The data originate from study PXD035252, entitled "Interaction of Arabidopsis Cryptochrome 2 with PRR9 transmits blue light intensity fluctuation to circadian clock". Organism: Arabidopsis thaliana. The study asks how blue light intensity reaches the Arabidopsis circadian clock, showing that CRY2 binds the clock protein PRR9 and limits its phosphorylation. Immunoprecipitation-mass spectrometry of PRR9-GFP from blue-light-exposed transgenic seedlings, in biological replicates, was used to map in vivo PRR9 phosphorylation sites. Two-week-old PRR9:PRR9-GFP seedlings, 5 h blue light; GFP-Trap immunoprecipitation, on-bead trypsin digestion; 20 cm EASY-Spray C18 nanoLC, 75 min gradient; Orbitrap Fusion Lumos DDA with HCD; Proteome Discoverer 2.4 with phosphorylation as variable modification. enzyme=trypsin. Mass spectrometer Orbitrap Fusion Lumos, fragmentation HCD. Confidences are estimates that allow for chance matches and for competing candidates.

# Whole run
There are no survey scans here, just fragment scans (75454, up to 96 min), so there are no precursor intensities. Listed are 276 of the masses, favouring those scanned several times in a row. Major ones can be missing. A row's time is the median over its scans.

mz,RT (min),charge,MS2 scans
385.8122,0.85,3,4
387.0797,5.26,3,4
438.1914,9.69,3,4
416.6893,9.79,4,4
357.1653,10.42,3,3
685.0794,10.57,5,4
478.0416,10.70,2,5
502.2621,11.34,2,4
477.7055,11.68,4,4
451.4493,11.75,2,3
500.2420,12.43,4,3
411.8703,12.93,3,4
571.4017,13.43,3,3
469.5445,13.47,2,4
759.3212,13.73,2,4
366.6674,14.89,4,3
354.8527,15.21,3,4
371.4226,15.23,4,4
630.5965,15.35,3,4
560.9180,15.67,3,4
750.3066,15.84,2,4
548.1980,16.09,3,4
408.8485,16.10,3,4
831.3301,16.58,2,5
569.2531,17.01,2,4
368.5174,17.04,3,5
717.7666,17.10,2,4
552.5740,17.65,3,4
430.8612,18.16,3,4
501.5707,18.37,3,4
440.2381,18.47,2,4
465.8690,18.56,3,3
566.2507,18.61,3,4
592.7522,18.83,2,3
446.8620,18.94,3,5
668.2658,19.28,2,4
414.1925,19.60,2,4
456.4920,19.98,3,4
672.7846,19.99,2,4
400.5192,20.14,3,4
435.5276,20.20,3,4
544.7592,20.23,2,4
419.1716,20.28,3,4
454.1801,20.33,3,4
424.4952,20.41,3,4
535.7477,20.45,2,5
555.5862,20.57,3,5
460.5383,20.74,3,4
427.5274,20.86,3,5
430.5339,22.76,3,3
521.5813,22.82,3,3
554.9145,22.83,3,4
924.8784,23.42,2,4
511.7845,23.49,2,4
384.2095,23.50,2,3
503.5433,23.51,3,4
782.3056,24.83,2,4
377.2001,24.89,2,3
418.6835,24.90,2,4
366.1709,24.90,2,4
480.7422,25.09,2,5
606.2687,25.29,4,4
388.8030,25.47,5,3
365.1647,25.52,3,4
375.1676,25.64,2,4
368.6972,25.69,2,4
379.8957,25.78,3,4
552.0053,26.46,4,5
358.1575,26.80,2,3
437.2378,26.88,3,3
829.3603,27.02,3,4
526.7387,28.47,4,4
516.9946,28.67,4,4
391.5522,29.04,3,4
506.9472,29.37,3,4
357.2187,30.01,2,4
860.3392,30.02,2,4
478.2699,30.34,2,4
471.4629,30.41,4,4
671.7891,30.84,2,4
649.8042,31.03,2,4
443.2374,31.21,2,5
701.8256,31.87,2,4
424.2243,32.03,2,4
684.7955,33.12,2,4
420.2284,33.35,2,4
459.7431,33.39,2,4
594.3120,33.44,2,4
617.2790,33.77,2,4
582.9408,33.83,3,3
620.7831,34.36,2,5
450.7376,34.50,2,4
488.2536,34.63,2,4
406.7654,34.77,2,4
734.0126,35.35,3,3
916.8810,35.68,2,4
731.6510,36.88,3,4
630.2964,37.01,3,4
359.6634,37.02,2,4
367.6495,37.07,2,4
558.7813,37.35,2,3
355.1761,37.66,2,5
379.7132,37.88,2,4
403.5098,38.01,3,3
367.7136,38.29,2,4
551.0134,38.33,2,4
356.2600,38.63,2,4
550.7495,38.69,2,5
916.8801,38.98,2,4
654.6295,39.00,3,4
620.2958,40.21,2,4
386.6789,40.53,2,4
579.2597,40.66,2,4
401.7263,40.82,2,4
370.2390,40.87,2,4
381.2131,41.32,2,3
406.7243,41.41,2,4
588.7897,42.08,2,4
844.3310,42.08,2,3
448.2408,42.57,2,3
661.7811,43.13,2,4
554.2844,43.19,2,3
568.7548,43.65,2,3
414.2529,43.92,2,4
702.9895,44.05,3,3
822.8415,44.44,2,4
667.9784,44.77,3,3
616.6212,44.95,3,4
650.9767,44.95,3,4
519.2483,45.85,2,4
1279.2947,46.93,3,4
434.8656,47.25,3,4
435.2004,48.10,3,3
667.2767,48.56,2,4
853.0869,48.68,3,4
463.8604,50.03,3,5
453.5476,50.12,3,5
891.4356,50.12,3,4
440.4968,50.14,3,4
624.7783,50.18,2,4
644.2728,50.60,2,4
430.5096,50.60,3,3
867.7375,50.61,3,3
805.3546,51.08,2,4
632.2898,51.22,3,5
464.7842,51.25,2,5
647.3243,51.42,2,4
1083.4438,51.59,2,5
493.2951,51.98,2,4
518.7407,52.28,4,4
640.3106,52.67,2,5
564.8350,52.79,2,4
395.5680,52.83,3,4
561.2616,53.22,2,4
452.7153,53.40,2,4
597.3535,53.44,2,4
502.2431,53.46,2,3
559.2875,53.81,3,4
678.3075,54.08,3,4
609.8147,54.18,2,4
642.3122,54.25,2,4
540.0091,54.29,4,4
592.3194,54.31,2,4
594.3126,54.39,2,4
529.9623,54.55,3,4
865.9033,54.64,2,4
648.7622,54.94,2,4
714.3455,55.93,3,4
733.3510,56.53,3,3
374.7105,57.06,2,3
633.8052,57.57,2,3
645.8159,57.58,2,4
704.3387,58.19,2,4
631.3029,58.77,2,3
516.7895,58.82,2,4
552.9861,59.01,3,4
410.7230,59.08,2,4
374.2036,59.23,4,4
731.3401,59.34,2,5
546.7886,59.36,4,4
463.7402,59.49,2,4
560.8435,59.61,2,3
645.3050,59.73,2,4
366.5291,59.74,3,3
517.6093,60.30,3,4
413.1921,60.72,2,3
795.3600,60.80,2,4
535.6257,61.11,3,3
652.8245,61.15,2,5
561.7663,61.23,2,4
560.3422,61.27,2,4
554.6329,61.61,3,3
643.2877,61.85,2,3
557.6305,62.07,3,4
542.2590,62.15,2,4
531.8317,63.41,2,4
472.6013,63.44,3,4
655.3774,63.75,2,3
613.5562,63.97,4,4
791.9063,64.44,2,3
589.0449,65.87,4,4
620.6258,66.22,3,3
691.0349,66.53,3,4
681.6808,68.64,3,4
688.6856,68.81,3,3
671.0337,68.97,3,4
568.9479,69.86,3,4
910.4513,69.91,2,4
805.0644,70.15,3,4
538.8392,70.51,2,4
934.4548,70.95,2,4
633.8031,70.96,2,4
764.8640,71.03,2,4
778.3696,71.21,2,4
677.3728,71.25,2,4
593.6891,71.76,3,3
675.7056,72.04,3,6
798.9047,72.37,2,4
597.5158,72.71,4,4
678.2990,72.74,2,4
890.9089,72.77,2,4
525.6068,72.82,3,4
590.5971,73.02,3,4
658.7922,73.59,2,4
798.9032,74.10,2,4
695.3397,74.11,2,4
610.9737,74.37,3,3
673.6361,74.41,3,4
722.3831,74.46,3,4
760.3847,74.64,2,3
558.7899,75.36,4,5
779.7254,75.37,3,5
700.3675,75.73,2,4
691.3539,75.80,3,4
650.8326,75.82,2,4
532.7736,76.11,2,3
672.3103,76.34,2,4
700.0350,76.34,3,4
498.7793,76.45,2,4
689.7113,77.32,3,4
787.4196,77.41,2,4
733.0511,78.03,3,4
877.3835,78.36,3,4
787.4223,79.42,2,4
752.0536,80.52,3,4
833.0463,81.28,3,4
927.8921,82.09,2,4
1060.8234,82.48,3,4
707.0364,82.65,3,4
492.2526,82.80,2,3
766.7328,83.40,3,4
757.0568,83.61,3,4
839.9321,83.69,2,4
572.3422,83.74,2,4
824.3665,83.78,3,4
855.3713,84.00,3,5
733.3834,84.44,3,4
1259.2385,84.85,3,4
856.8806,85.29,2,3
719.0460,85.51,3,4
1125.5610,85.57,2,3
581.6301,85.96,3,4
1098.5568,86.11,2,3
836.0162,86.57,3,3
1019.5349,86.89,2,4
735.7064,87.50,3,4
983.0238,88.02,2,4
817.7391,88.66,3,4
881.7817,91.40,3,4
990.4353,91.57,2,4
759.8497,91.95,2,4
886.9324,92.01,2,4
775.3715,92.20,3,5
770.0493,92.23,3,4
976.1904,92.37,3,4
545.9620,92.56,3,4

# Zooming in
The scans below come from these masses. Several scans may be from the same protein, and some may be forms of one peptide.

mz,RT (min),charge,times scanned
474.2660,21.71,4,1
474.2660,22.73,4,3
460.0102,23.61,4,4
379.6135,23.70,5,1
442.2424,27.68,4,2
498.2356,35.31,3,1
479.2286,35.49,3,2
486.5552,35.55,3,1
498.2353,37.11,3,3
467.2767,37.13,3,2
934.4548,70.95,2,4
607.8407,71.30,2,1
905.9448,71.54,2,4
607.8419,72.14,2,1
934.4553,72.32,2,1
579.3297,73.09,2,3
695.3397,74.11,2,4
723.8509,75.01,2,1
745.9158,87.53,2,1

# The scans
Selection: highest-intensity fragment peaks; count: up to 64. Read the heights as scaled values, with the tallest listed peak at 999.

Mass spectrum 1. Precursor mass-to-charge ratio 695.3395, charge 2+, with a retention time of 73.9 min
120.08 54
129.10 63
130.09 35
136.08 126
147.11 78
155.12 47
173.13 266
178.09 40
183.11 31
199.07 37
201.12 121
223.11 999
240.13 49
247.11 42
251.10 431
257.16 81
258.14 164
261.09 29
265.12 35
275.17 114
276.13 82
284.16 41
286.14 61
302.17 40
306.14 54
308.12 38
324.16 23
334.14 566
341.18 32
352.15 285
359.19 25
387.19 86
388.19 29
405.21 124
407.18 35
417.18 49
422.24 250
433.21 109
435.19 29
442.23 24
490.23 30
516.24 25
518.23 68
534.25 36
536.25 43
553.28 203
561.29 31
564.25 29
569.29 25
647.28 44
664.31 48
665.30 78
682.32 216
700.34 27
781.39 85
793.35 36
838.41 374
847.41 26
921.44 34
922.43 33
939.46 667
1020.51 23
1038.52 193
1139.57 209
Ion assignments: 147.11 y1 | 275.17 y2 | 422.24 y3 | 553.28 y4 | 682.32 y5 | 781.39 y6 | 838.41 y7 | 939.46 y8 | 1038.52 y9 | 1139.57 y10 | 251.10 b2 | 352.15 b3 | 129.10 y1-H2O | 130.09 y1-NH3 | 257.16 y2-H2O | 258.14 y2-NH3 | 405.21 y3-NH3 | 536.25 y4-NH3 | 664.31 y5-H2O | 665.30 y5-NH3 | 921.44 y8-H2O | 922.43 y8-NH3 | 1020.51 y9-H2O | 561.29 y10-H2O(2+) | 334.14 b3-H2O | 433.21 b4-H2O | 534.25 b5-H2O | 223.11 a2 | 324.16 a3 | 173.13 internal-TV-CO | 183.11 internal-TV-H2O | 201.12 internal-TV | 247.11 internal-YT-H2O | 261.09 internal-EM | 265.12 internal-YT | 276.13 internal-FQ | 284.16 internal-TVT-H2O | 286.14 internal-GVE | 302.17 internal-TVT | 359.19 internal-TVTG | 417.18 internal-GVEM | 120.08 imm. F | 136.08 imm. Y
Candidate: SYTVTGVEMFQK, near certain
Source protein: Elongation factor Tu, chloroplastic (TUFA, P17745)

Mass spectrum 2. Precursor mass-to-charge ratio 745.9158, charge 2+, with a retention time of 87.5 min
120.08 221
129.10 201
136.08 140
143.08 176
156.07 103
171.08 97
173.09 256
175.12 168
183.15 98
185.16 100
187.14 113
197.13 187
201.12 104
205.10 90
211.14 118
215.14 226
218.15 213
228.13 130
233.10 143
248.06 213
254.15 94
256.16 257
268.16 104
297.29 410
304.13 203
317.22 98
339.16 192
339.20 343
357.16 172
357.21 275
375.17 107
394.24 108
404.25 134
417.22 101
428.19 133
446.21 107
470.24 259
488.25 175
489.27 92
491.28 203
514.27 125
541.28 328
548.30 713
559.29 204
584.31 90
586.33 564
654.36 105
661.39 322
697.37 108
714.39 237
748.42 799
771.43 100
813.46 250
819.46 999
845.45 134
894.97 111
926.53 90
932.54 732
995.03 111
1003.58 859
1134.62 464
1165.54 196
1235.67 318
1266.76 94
Ion assignments: 218.15 y2 | 317.22 y3 | 404.25 y4 | 491.28 y5 | 548.30 y6 | 661.39 y7 | 748.42 y8 | 819.46 y9 | 932.54 y10 | 1003.58 y11 | 1134.62 y12 | 1235.67 y13 | 143.08 b2 | 256.16 b3 | 357.21 b4 | 488.25 b5 | 559.29 b6 | 129.10 y1-H2O | 201.12 y2-NH3 | 339.20 b4-H2O | 470.24 b5-H2O | 541.28 b6-H2O | 654.36 b7-H2O | 187.14 internal-LT-CO | 197.13 internal-LT-H2O | 205.10 internal-TM-CO | 215.14 internal-LT | 233.10 internal-TM | 304.13 internal-TMA | 417.22 internal-ALTM
Candidate: AALTMALASIGSSVAK, near certain
Source protein: Elongation factor Tu, chloroplastic (TUFA, P17745)

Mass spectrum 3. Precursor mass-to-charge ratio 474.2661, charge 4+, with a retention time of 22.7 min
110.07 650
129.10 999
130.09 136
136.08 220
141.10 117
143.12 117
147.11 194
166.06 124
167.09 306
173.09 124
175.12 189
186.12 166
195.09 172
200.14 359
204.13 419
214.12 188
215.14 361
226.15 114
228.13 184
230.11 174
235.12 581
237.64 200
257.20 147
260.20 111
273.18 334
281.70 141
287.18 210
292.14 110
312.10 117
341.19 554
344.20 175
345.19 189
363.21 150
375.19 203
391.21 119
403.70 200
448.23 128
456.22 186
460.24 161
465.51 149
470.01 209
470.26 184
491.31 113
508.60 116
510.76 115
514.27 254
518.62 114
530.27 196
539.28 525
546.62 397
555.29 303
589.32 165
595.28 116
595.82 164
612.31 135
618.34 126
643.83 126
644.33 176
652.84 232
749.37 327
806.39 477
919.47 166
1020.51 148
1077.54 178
Ion assignments: 147.11 y1 | 204.13 y2 | 341.19 y3 | 456.22 y4 | 555.29 y5 | 749.37 y6 | 375.19 y6(2+) | 806.39 y7 | 403.70 y7(2+) | 919.47 y8 | 460.24 y8(2+) | 510.76 y9(2+) | 1077.54 y10 | 539.28 y10(2+) | 595.82 y11(2+) | 652.84 y12(2+) | 514.27 y14(3+) | 546.62 y15(3+) | 589.32 y16(3+) | 257.20 b2 | 129.10 b2(2+) | 491.31 b4 | 518.62 b14(3+) | 130.09 y1-NH3 | 186.12 y2-H2O | 530.27 y10-H2O(2+) | 643.83 y12-H2O(2+) | 644.33 y12-NH3(2+) | 237.64 b4-NH3(2+) | 287.18 b5-NH3(2+) | 344.20 b6-NH3(2+) | 470.01 precursor-NH3(4+) | 167.09 internal-HG-CO | 195.09 internal-HG | 200.14 internal-NI-CO | 214.12 internal-VN | 215.14 internal-TI | 226.15 internal-KP | 228.13 internal-NI | 235.12 internal-PH | 363.21 internal-KPH | 448.23 internal-PHVN | 618.34 internal-PHVNIG | 110.07 imm. H | 470.26 precursor-NH3(4+) iso1
Candidate: KKPHVNIGTIGH[+57.0215]VDHGK, likely
Source protein: Elongation factor Tu, chloroplastic (TUFA, P17745), if the peptide is right

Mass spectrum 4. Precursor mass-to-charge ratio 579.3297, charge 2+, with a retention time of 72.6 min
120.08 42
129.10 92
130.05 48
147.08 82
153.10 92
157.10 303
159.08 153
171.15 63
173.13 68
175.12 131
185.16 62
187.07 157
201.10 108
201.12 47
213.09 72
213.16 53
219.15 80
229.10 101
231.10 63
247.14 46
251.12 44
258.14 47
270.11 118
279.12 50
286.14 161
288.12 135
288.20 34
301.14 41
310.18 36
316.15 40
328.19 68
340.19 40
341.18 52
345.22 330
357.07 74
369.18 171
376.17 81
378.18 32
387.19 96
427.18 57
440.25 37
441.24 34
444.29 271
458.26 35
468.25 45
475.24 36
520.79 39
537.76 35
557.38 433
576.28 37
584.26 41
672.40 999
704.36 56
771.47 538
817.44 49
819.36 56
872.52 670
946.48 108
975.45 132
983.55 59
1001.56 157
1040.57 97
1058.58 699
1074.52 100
Ion assignments: 175.12 y1 | 288.20 y2 | 345.22 y3 | 444.29 y4 | 557.38 y5 | 672.40 y6 | 771.47 y7 | 872.52 y8 | 1001.56 y9 | 1058.58 y10 | 157.10 b2 | 286.14 b3 | 387.19 b4 | 983.55 b10 | 328.19 y3-NH3 | 1040.57 y10-H2O | 520.79 y10-H2O(2+) | 369.18 b4-H2O | 468.25 b5-H2O | 129.10 a2 | 258.14 a3 | 159.08 internal-GE-CO | 173.13 internal-TV-CO | 185.16 internal-LV-CO | 187.07 internal-GE | 201.12 internal-TV | 213.09 internal-ET-H2O | 213.16 internal-LV | 231.10 internal-ET | 270.11 internal-GET-H2O | 288.12 internal-GET | 316.15 internal-TVD
Candidate: VGETVDLVGLR, near certain
Source protein: Elongation factor Tu, chloroplastic (TUFA, P17745)

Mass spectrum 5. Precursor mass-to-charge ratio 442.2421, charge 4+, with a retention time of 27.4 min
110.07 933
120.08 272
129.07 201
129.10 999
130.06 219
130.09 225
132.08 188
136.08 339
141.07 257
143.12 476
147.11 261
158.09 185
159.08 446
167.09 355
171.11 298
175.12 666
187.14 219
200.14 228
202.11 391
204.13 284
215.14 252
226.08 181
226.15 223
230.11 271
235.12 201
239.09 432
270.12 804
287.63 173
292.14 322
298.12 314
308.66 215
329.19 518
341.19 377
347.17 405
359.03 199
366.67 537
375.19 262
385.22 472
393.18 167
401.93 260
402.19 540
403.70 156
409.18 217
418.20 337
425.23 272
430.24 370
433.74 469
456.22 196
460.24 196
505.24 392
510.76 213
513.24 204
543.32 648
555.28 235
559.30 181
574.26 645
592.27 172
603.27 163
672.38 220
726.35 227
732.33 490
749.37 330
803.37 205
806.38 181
Ion assignments: 147.11 y1 | 204.13 y2 | 341.19 y3 | 456.22 y4 | 555.28 y5 | 749.37 y6 | 375.19 y6(2+) | 806.38 y7 | 403.70 y7(2+) | 460.24 y8(2+) | 510.76 y9(2+) | 226.15 b2 | 129.10 y1-H2O | 130.09 y1-NH3 | 732.33 y6-NH3 | 559.30 b5-NH3 | 672.38 b6-NH3 | 409.18 internal-H[+57.0215]VD | 110.07 imm. H
Candidate: KPHVNIGTIGH[+57.0215]VDHGK, very likely
Source protein: Elongation factor Tu, chloroplastic (TUFA, P17745)

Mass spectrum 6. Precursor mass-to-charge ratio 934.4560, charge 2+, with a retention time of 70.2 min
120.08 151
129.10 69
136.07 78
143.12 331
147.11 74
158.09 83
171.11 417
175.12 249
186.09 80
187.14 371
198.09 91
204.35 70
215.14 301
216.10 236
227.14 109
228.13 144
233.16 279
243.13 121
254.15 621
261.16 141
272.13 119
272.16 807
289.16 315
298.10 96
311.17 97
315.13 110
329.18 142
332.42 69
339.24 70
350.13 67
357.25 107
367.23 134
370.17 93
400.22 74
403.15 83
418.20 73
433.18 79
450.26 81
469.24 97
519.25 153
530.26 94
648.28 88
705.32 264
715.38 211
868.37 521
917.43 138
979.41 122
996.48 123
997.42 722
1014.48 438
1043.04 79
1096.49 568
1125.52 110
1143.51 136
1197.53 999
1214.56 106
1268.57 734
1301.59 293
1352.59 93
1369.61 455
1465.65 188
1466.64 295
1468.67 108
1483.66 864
Ion assignments: 175.12 y1 | 289.16 y2 | 418.20 y3 | 519.25 y4 | 705.32 y5 | 868.37 y6 | 997.42 y7 | 1096.49 y8 | 1197.53 y9 | 1268.57 y10 | 1369.61 y11 | 1483.66 y12 | 171.11 b2 | 272.16 b3 | 158.09 y1-NH3 | 272.13 y2-NH3 | 979.41 y7-H2O | 1352.59 y11-NH3 | 1465.65 y12-H2O | 1466.64 y12-NH3 | 254.15 b3-H2O | 367.23 b4-H2O | 143.12 a2 | 187.14 internal-IT-CO | 198.09 internal-NT-H2O | 215.14 internal-IT | 216.10 internal-NT | 228.13 internal-IN | 311.17 internal-TIN-H2O | 329.18 internal-TIN | 350.13 internal-YE[+57.0215] | 400.22 internal-INTA | 136.07 imm. Y
Candidate: GITINTATVEYE[+57.0215]TENR, very likely
Source protein: Elongation factor Tu, chloroplastic (TUFA, P17745)

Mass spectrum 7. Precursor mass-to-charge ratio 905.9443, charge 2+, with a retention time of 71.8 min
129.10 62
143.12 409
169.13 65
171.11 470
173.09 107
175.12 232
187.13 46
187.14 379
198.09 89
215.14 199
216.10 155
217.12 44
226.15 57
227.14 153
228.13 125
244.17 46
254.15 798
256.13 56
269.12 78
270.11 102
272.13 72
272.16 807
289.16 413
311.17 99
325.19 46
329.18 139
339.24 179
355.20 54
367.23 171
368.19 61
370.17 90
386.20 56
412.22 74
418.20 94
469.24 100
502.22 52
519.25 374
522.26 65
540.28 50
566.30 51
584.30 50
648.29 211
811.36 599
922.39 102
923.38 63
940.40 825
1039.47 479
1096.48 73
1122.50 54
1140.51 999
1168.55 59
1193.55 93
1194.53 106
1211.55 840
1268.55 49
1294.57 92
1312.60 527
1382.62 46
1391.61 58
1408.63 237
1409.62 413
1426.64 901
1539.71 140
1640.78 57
Compared with scan 6, the neutral mass is about 57.02 Da lighter. The peaks in common include that scan's b2, b3, y1, y2, y3 and y4. Moved by the same mass: scan 6's y5 to 648.29, y6 to 811.36, y7 to 940.40, y8 to 1039.47, y9 to 1140.51.
Ion assignments: 175.12 y1 | 289.16 y2 | 418.20 y3 | 519.25 y4 | 648.29 y5 | 811.36 y6 | 940.40 y7 | 1039.47 y8 | 1140.51 y9 | 1211.55 y10 | 1312.60 y11 | 1426.64 y12 | 1539.71 y13 | 1640.78 y14 | 171.11 b2 | 272.16 b3 | 272.13 y2-NH3 | 502.22 y4-NH3 | 922.39 y7-H2O | 923.38 y7-NH3 | 1122.50 y9-H2O | 1193.55 y10-H2O | 1194.53 y10-NH3 | 1408.63 y12-H2O | 1409.62 y12-NH3 | 254.15 b3-H2O | 367.23 b4-H2O | 143.12 a2 | 244.17 a3 | 173.09 internal-TA | 187.14 internal-IT-CO | 198.09 internal-NT-H2O | 215.14 internal-IT | 216.10 internal-NT | 228.13 internal-IN | 311.17 internal-TIN-H2O | 329.18 internal-TIN
Candidate: GITINTATVEYETENR, near certain
Source protein: Elongation factor Tu, chloroplastic (TUFA, P17745)

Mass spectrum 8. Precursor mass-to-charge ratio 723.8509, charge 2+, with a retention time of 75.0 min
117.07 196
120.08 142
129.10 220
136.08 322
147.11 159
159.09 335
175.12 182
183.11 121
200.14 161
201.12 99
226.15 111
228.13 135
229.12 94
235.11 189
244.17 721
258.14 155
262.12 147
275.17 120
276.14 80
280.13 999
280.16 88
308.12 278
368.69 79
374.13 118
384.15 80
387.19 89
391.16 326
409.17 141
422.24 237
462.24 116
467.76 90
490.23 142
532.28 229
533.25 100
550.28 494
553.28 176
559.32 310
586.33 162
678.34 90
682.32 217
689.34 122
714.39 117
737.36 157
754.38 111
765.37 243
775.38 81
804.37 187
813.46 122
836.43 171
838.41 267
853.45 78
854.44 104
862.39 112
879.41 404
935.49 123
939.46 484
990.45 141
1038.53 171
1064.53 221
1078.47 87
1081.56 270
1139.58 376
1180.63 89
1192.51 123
Against scan 1, this peptide measures about 57.02 Da heavier. Recurring here: scan 1's y2, y3, y4, y5, y7, y8, y9 and y10. Shifted by that mass: that scan's b2 to 308.12, b3 to 409.17.
Ion assignments: 147.11 y1 | 275.17 y2 | 422.24 y3 | 553.28 y4 | 682.32 y5 | 838.41 y7 | 939.46 y8 | 1038.53 y9 | 1139.58 y10 | 308.12 b2 | 409.17 b3 | 765.37 b7 | 129.10 y1-H2O | 258.14 y2-NH3 | 391.16 b3-H2O | 490.23 b4-H2O | 117.07 a1 | 280.13 a2 | 183.11 internal-TV-H2O | 201.12 internal-TV | 229.12 internal-VE | 276.14 internal-FQ | 387.19 internal-TGVE | 120.08 imm. F | 136.08 imm. Y
Candidate: [+57.0215]-SYTVTGVEMFQK, toss-up
Source protein: Elongation factor Tu, chloroplastic (TUFA, P17745), if the peptide is right

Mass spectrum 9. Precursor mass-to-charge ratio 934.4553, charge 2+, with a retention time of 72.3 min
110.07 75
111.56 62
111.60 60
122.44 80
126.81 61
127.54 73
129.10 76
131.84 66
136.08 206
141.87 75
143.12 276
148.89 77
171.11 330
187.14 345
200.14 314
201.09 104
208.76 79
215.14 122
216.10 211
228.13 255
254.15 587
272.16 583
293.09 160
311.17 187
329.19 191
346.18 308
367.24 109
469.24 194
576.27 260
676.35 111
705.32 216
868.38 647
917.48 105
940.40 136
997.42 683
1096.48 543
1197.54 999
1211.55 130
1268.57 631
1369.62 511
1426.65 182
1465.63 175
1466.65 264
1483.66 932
Ion assignments: 576.27 y4 | 705.32 y5 | 868.38 y6 | 997.42 y7 | 1096.48 y8 | 1197.54 y9 | 1268.57 y10 | 1369.62 y11 | 1483.66 y12 | 171.11 b2 | 272.16 b3 | 1466.65 y12-NH3 | 254.15 b3-H2O | 367.24 b4-H2O | 143.12 a2 | 187.14 internal-IT-CO | 200.14 internal-IN-CO | 215.14 internal-IT | 216.10 internal-NT | 228.13 internal-IN | 136.08 imm. Y
Candidate: GITINTATVEYETE[+57.0215]NR, toss-up
Source protein: Elongation factor Tu, chloroplastic (TUFA, P17745), if the peptide is right

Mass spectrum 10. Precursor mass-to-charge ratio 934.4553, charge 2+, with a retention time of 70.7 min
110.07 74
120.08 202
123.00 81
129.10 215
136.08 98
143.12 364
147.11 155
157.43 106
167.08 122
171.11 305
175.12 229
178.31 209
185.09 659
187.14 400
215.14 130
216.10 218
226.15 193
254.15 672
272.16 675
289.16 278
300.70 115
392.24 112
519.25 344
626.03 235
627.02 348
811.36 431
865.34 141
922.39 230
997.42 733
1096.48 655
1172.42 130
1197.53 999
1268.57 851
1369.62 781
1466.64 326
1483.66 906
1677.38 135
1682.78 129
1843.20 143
The same precursor as scan 6 and at about the same time. A modification may sit on another residue here, which would move the fragments between the two sites. The peaks in common include that scan's y2, y4, y7, y8, y9, y10, y11 and y12.
Ion assignments: 175.12 y1 | 289.16 y2 | 519.25 y4 | 811.36 y6 | 997.42 y7 | 1096.48 y8 | 1197.53 y9 | 1268.57 y10 | 1369.62 y11 | 1483.66 y12 | 171.11 b2 | 272.16 b3 | 1466.64 y12-NH3 | 254.15 b3-H2O | 143.12 a2 | 187.14 internal-IT-CO | 215.14 internal-IT | 216.10 internal-NT | 136.08 imm. Y
Candidate: GITINTATVE[+57.0215]YETENR, likely
Source protein: Elongation factor Tu, chloroplastic (TUFA, P17745), if the peptide is right

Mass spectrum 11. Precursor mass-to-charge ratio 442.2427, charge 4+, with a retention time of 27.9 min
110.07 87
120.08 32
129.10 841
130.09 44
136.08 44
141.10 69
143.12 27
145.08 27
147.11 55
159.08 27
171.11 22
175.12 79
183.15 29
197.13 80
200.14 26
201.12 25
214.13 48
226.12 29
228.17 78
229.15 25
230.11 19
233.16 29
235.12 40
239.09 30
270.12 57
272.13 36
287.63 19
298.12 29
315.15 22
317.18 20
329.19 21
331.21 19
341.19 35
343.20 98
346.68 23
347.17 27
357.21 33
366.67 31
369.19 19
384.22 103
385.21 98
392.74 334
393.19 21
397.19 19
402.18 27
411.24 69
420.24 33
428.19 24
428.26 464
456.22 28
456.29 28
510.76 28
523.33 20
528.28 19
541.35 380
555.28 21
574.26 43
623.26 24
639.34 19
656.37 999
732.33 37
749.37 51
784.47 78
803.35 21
Ion assignments: 147.11 y1 | 341.19 y3 | 456.22 y4 | 555.28 y5 | 346.68 y6(2+) | 749.37 y7 | 510.76 y10(2+) | 420.24 b3 | 317.18 b5(2+) | 129.10 y1-H2O | 130.09 y1-NH3 | 110.07 imm. H
Candidate: KPH[+57.0215]VNIGTIGHVDHGK, long shot / [+57.0215]-KPHVNIGTIGHVDHGK, long shot
The peaks do not settle the modification site.
Source protein: Elongation factor Tu, chloroplastic (TUFA, P17745), if the peptide is right

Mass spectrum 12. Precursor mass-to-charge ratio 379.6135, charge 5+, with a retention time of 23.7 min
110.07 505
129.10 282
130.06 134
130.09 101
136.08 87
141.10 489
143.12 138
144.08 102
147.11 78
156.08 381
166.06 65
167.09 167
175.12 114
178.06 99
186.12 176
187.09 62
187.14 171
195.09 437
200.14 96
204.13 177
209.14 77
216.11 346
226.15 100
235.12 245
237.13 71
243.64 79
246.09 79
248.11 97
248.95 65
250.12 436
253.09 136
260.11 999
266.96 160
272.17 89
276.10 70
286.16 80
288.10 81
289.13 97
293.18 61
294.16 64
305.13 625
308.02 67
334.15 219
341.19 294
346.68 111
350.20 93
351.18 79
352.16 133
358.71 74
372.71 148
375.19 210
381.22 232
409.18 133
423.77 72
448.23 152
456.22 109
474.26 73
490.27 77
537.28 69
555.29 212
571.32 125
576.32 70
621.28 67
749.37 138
Ion assignments: 147.11 y1 | 204.13 y2 | 341.19 y3 | 456.22 y4 | 555.29 y5 | 346.68 y6(2+) | 749.37 y7 | 375.19 y7(2+) | 129.10 b2(2+) | 381.22 b6(2+) | 130.09 y1-NH3 | 186.12 y2-H2O | 537.28 y5-H2O | 372.71 b6-NH3(2+) | 474.26 precursor(4+) | 294.16 internal-GHV | 352.16 internal-HVD | 409.18 internal-GHVD | 110.07 imm. H
Candidate: KKPH[+57.0215]VNIGTIGHVDHGK, long shot / [+57.0215]-KKPHVNIGTIGHVDHGK, long shot
The peaks do not settle the modification site.
Source protein: Elongation factor Tu, chloroplastic (TUFA, P17745), if the peptide is right

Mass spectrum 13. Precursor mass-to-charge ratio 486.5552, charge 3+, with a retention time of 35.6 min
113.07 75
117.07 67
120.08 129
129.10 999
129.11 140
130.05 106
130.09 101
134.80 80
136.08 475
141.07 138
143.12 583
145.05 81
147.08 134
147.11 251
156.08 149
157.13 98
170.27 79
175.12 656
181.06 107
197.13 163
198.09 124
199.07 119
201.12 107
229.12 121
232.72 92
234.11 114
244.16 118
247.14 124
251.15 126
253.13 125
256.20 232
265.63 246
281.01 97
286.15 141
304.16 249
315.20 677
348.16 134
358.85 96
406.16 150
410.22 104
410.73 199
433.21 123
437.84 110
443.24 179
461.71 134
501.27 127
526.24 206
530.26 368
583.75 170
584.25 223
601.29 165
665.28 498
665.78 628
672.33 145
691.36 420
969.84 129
Ion assignments: 175.12 y1 | 304.16 y2 | 433.21 y3 | 530.26 y4 | 265.63 y4(2+) | 601.29 y5 | 672.33 y6 | 461.71 y8(2+) | 526.24 y9(2+) | 583.75 y10(2+) | 665.28 y11(2+) | 286.15 y2-H2O | 129.11 imm. R | 136.08 imm. Y | 584.25 y10(2+) iso1 | 665.78 y11(2+) iso1
Candidate: KYDEIDAAPEER with a sodium ion in place of a proton (+21.982 Da); the site is not settled, very likely
Source protein: Elongation factor Tu, chloroplastic (TUFA, P17745)

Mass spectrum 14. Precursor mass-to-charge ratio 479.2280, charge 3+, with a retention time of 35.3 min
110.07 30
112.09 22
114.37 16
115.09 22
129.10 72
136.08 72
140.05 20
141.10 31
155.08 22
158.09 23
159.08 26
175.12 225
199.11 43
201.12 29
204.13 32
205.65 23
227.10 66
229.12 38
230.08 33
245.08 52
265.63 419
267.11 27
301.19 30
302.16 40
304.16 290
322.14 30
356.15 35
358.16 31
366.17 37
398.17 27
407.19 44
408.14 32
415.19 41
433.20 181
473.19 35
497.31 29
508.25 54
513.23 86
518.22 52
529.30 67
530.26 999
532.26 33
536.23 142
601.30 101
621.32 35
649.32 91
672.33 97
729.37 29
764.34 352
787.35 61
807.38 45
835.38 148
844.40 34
Against scan 13, this peptide measures about 21.98 Da lighter. Recurring here: scan 13's y1, y2, y3, y4, y4(2+), y5 and y6.
Ion assignments: 175.12 y1 | 304.16 y2 | 433.20 y3 | 530.26 y4 | 265.63 y4(2+) | 601.30 y5 | 672.33 y6 | 787.35 y7 | 407.19 b3 | 536.23 b4 | 649.32 b5 | 764.34 b6 | 835.38 b7 | 158.09 y1-NH3 | 415.19 y3-H2O | 513.23 y4-NH3 | 518.22 b4-H2O | 621.32 a5 | 807.38 a7 | 199.11 internal-PE-CO | 201.12 internal-ID-CO | 227.10 internal-PE | 229.12 internal-ID | 245.08 internal-DE | 356.15 internal-PEE | 473.19 internal-DEID | 112.09 imm. R-NH3 | 136.08 imm. Y
Candidate: KYDEIDAAPEER, near certain
Source protein: Elongation factor Tu, chloroplastic (TUFA, P17745)

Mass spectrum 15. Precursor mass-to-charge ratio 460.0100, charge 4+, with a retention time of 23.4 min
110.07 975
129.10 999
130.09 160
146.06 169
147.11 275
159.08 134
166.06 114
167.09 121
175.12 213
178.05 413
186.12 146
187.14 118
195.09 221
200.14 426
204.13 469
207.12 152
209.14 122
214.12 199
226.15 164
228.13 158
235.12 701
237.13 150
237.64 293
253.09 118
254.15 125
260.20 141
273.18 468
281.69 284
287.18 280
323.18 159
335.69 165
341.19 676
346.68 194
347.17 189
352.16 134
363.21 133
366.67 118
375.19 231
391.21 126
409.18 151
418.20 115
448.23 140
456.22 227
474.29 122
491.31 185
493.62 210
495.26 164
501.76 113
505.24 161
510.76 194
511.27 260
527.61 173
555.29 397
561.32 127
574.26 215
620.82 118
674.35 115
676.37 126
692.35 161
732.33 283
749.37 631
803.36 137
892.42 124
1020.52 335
Against scan 5, the neutral mass is about 71.07 Da heavier. Recurring here: that scan's y1, y2, y3, y4 and y5.
Ion assignments: 147.11 y1 | 204.13 y2 | 341.19 y3 | 456.22 y4 | 555.29 y5 | 692.35 y6 | 346.68 y6(2+) | 749.37 y7 | 375.19 y7(2+) | 1020.52 y10 | 510.76 y10(2+) | 495.26 y14(3+) | 527.61 y15(3+) | 129.10 b2(2+) | 491.31 b4 | 130.09 y1-NH3 | 186.12 y2-H2O | 323.18 y3-H2O | 366.67 y7-NH3(2+) | 501.76 y10-H2O(2+) | 237.64 b4-NH3(2+) | 287.18 b5-NH3(2+) | 159.08 internal-GT | 167.09 internal-GH-CO | 195.09 internal-GH | 200.14 internal-NI-CO | 207.12 internal-PH-CO | 209.14 internal-HV-CO | 214.12 internal-VN | 226.15 internal-KP | 228.13 internal-NI | 235.12 internal-PH | 237.13 internal-HV | 253.09 internal-DH | 352.16 internal-HVD | 363.21 internal-KPH | 409.18 internal-GHVD | 448.23 internal-PHVN | 561.32 internal-PHVNI | 110.07 imm. H
Candidate: KKPHVNIGTIGHVDHGK, near certain
Source protein: Elongation factor Tu, chloroplastic (TUFA, P17745)

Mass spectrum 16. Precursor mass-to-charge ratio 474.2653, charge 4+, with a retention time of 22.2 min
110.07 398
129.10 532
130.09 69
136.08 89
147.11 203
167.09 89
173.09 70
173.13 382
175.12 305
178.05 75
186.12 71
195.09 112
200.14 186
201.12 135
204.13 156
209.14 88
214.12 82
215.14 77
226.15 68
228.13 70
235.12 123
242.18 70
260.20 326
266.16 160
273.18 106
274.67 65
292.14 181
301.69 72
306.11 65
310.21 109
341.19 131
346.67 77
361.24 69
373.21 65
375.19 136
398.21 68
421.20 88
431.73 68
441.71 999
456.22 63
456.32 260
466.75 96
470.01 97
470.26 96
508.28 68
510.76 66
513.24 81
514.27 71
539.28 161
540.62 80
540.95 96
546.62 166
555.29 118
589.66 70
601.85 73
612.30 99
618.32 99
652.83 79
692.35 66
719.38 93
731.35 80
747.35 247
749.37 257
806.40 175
Ion assignments: 147.11 y1 | 204.13 y2 | 341.19 y3 | 456.22 y4 | 555.29 y5 | 692.35 y6 | 346.67 y6(2+) | 749.37 y7 | 375.19 y7(2+) | 431.73 y8(2+) | 510.76 y10(2+) | 186.12 b1 | 274.67 b4(2+) | 601.85 b11(2+) | 129.10 y1-H2O | 130.09 y1-NH3 | 731.35 y7-H2O | 266.16 b4-NH3(2+) | 470.01 precursor-NH3(4+) | 110.07 imm. H | 470.26 precursor-NH3(4+) iso1
Candidate: [+57.0215]-KKPHVNIGTIGHVDHGK, long shot / KKPH[+57.0215]VNIGTIGHVDHGK, long shot
The peaks do not settle the modification site.
Source protein: Elongation factor Tu, chloroplastic (TUFA, P17745), if the peptide is right

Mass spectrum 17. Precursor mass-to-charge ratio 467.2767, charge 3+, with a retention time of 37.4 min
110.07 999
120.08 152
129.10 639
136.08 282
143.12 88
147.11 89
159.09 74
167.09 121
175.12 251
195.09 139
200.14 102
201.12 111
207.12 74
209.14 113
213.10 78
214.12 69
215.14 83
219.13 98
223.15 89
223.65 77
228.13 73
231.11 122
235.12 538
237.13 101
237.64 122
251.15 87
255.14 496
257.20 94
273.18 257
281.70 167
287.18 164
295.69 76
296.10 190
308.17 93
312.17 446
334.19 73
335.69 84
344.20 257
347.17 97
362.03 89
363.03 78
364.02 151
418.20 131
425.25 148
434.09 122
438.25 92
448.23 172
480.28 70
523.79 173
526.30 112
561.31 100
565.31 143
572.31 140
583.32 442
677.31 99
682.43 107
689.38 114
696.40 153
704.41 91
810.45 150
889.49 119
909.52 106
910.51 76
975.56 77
Compared with scan 15, the neutral mass is about 437.20 Da lighter. Shared peaks include scan 15's b2(2+). Moved by the same mass: that scan's y6 to 255.14 (y2 here), y7 to 312.17 (y3 here), y10 to 583.32 (y6 here).
Ion assignments: 255.14 y2 | 312.17 y3 | 425.25 y4 | 526.30 y5 | 583.32 y6 | 696.40 y7 | 810.45 y8 | 909.52 y9 | 523.79 y10(2+) | 572.31 y11(2+) | 257.20 b2 | 129.10 b2(2+) | 295.69 b5(2+) | 704.41 b6 | 975.56 b9 | 237.13 y2-H2O | 565.31 y6-H2O | 237.64 b4-NH3(2+) | 287.18 b5-NH3(2+) | 344.20 b6-NH3(2+) | 167.09 internal-GH-CO | 195.09 internal-GH | 200.14 internal-NI-CO | 207.12 internal-PH-CO | 214.12 internal-VN | 215.14 internal-TI | 228.13 internal-NI | 235.12 internal-PH | 308.17 internal-IGH | 334.19 internal-PHV | 448.23 internal-PHVN | 110.07 imm. H
Candidate: KKPHVNIGTIGHV, near certain
Source protein: Elongation factor Tu, chloroplastic (TUFA, P17745)

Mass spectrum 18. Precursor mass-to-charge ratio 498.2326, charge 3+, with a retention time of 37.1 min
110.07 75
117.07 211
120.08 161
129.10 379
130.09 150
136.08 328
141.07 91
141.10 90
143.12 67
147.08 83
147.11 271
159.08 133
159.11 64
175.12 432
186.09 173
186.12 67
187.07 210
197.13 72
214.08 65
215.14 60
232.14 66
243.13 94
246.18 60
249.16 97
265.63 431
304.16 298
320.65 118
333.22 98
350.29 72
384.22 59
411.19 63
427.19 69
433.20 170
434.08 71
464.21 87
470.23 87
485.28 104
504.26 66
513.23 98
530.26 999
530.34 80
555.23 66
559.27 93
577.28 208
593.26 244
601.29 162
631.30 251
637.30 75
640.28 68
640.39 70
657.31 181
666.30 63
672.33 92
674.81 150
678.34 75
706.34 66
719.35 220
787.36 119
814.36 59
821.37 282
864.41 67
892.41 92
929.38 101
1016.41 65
Ion assignments: 175.12 y1 | 304.16 y2 | 433.20 y3 | 530.26 y4 | 265.63 y4(2+) | 601.29 y5 | 672.33 y6 | 787.36 y7 | 186.12 b1 | 464.21 b3 | 593.26 b4 | 706.34 b5 | 821.37 b6 | 411.19 b6(2+) | 892.41 b7 | 513.23 y4-NH3 | 678.34 a5 | 864.41 a7 | 159.08 internal-DA-CO | 187.07 internal-DA | 215.14 internal-EI-CO | 243.13 internal-EI | 136.08 imm. Y
Candidate: [+57.0215]-KYDEIDAAPEER, long shot / KYD[+57.0215]EIDAAPEER, long shot
The peaks do not settle the modification site.
Source protein: Elongation factor Tu, chloroplastic (TUFA, P17745), if the peptide is right

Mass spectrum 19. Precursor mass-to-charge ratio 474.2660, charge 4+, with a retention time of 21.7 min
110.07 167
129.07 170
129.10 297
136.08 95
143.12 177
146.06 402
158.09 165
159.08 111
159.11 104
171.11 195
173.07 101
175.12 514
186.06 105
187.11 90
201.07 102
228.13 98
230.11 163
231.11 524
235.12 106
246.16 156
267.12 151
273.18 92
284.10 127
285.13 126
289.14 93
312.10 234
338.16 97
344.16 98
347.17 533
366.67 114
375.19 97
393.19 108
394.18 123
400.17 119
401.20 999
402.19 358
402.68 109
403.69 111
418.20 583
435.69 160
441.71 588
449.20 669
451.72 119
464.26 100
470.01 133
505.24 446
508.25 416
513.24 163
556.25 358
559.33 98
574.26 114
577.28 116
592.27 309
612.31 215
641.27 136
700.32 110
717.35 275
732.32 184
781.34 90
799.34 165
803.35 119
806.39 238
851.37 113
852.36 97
Ion assignments: 513.24 y4 | 612.31 y5 | 375.19 y6(2+) | 806.39 y7 | 403.69 y7(2+) | 129.10 b2(2+) | 246.16 b4(2+) | 187.11 y2-NH3 | 451.72 y8-NH3(2+) | 470.01 precursor-NH3(4+) | 110.07 imm. H
Candidate: KKPHVNIGTIGHVDH[+57.0215]GK, long shot
Source protein: Elongation factor Tu, chloroplastic (TUFA, P17745), if the peptide is right

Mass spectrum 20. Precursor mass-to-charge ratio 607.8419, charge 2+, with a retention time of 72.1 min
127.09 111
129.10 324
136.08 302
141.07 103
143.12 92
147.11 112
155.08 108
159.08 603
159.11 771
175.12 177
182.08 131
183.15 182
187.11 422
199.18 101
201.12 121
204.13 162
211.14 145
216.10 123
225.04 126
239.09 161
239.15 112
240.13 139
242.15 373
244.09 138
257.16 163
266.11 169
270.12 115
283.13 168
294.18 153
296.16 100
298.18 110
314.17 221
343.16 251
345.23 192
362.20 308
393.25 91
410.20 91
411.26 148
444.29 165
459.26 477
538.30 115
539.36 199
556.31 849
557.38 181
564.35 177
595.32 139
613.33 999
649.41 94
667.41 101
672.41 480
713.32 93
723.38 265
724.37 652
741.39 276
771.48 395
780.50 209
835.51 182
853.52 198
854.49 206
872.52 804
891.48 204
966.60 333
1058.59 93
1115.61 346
Compared with scan 4, the neutral mass is about 57.02 Da heavier. Recurring here: scan 4's y1, y3, y4, y5, y6, y7 and y8. Moved by the same mass: that scan's b3 to 343.16, y9 to 1058.59, y10 to 1115.61.
Ion assignments: 175.12 y1 | 345.23 y3 | 444.29 y4 | 557.38 y5 | 672.41 y6 | 771.48 y7 | 872.52 y8 | 1058.59 y9 | 1115.61 y10 | 343.16 b3 | 129.10 a2
Candidate: VGE[+57.0215]TVDLVGLR, toss-up / [+57.0215]-VGETVDLVGLR, long shot
The peaks do not settle the modification site.
Source protein: Elongation factor Tu, chloroplastic (TUFA, P17745)

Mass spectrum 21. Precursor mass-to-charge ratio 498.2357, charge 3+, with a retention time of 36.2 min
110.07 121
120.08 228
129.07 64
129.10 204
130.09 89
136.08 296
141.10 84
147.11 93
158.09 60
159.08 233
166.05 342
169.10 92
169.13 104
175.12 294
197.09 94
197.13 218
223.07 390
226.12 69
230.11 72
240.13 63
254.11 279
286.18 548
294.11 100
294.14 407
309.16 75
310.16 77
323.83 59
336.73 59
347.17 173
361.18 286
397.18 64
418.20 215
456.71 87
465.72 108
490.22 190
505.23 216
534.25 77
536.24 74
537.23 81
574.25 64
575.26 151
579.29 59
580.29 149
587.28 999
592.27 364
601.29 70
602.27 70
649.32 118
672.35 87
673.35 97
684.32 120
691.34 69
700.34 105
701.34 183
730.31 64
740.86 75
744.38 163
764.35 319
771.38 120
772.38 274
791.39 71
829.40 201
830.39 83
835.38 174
Relative to scan 14, this peptide measures about 57.02 Da heavier. The peaks in common include that scan's b4, b5, b6, b7 and y1. Moved by the same mass, divided by the ion's charge: that scan's y2 to 361.18, y3 to 490.22, y4 to 587.28, y4(2+) to 294.14.
Ion assignments: 175.12 y1 | 361.18 y2 | 490.22 y3 | 587.28 y4 | 294.14 y4(2+) | 536.24 b4 | 649.32 b5 | 764.35 b6 | 835.38 b7 | 158.09 y1-NH3 | 592.27 y10-H2O(2+) | 240.13 internal-AAP | 136.08 imm. Y
Candidate: KYDEIDAAPEE[+57.0215]R, likely
Source protein: Elongation factor Tu, chloroplastic (TUFA, P17745), if the peptide is right

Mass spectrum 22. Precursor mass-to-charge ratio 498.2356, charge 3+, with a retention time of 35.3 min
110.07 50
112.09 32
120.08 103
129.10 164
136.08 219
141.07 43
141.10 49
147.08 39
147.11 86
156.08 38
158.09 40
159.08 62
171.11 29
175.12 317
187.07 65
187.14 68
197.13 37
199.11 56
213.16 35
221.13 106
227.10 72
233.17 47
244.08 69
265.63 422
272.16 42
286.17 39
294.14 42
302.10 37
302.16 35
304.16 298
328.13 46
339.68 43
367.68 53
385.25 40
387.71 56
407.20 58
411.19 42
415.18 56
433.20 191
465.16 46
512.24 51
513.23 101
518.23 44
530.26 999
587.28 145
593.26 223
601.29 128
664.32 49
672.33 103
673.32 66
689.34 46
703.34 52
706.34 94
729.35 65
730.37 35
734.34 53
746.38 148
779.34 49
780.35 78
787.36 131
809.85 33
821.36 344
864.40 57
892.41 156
Against scan 14, the neutral mass is about 57.02 Da heavier. The peaks in common include that scan's y1, y2, y3, y4, y4(2+), y5, y6 and y7. Moved by the same mass: scan 14's b4 to 593.26, b5 to 706.34, b6 to 821.36, b7 to 892.41.
Ion assignments: 175.12 y1 | 304.16 y2 | 433.20 y3 | 530.26 y4 | 265.63 y4(2+) | 601.29 y5 | 672.33 y6 | 787.36 y7 | 407.20 b3 | 593.26 b4 | 706.34 b5 | 821.36 b6 | 411.19 b6(2+) | 892.41 b7 | 158.09 y1-NH3 | 512.24 y4-H2O | 513.23 y4-NH3 | 864.40 a7 | 159.08 internal-DA-CO | 187.07 internal-DA | 199.11 internal-PE-CO | 227.10 internal-PE | 302.10 internal-DE[+57.0215] | 415.18 internal-DE[+57.0215]I | 465.16 internal-YDE[+57.0215] | 112.09 imm. R-NH3 | 136.08 imm. Y
Candidate: KYDE[+57.0215]IDAAPEER, likely / KYD[+57.0215]EIDAAPEER, long shot
The peaks do not settle the modification site.
Source protein: Elongation factor Tu, chloroplastic (TUFA, P17745), if the peptide is right

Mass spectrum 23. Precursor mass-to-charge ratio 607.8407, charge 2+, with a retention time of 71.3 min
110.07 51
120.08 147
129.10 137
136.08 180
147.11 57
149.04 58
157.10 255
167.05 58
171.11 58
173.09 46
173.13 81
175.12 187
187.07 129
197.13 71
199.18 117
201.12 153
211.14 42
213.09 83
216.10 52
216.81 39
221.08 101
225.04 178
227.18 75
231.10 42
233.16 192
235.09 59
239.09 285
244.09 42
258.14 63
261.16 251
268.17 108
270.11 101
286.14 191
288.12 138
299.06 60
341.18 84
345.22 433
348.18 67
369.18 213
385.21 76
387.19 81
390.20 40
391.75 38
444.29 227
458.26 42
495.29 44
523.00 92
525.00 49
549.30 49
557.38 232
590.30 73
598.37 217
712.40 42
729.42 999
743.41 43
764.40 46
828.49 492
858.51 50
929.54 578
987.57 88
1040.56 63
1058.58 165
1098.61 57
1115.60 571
Against scan 4, this peptide measures about 57.02 Da heavier. Shared peaks include that scan's b2, b3, b4, y1, y3, y4 and y5. Shifted by that mass: that scan's b10 to 1040.56, y6 to 729.42, y7 to 828.49, y8 to 929.54, y9 to 1058.58.
Ion assignments: 175.12 y1 | 345.22 y3 | 444.29 y4 | 557.38 y5 | 729.42 y6 | 828.49 y7 | 929.54 y8 | 1058.58 y9 | 1115.60 y10 | 157.10 b2 | 286.14 b3 | 387.19 b4 | 1040.56 b10 | 712.40 y6-NH3 | 549.30 y10-H2O(2+) | 369.18 b4-H2O | 129.10 a2 | 258.14 a3 | 171.11 internal-GL | 173.13 internal-TV-CO | 187.07 internal-GE | 201.12 internal-TV | 213.09 internal-ET-H2O | 231.10 internal-ET | 270.11 internal-GET-H2O | 288.12 internal-GET | 385.21 internal-VD[+57.0215]L
Candidate: VGETVD[+57.0215]LVGLR, very likely
Source protein: Elongation factor Tu, chloroplastic (TUFA, P17745)

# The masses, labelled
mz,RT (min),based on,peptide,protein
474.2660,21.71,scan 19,KKPHVNIGTIGHVDH[+57.0215]GK (only a guess),"TUFA, if the peptide is right"
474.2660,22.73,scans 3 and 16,KKPHVNIGTIGH[+57.0215]VDHGK (uncertain),"TUFA, if the peptide is right"
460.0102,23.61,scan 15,KKPHVNIGTIGHVDHGK,TUFA
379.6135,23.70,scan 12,KKPH[+57.0215]VNIGTIGHVDHGK (only a guess),"TUFA, if the peptide is right"
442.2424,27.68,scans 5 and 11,KPHVNIGTIGH[+57.0215]VDHGK,TUFA
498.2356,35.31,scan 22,KYDE[+57.0215]IDAAPEER (uncertain),"TUFA, if the peptide is right"
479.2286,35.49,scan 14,KYDEIDAAPEER,TUFA
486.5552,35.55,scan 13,KYDEIDAAPEER + a sodium ion in place of a proton (+21.982 Da) (site open),TUFA
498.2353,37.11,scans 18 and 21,KYDEIDAAPEE[+57.0215]R (uncertain),"TUFA, if the peptide is right"
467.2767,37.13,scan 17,KKPHVNIGTIGHV,TUFA
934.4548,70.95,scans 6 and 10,GITINTATVEYE[+57.0215]TENR,TUFA
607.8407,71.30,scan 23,VGETVD[+57.0215]LVGLR,TUFA
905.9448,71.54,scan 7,GITINTATVEYETENR,TUFA
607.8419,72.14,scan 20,VGE[+57.0215]TVDLVGLR (site uncertain),TUFA
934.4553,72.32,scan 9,GITINTATVEYETE[+57.0215]NR (only a guess),"TUFA, if the peptide is right"
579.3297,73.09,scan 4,VGETVDLVGLR,TUFA
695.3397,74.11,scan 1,SYTVTGVEMFQK,TUFA
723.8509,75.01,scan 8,[+57.0215]-SYTVTGVEMFQK (uncertain),"TUFA, if the peptide is right"
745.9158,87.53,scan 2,AALTMALASIGSSVAK,TUFA

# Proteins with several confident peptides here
- Scans 1, 2, 4, 5, 6, 7, 13, 14, 15, 17, 20 and 23: 8 peptides of Elongation factor Tu, chloroplastic (TUFA, P17745). These scans cover residues 76-92, 97-124, 127-142, 316-326 and 330-341 of its 476 residues. Scans 3, 8, 9, 10, 11, 12, 16, 18, 19, 21 and 22 may belong here too.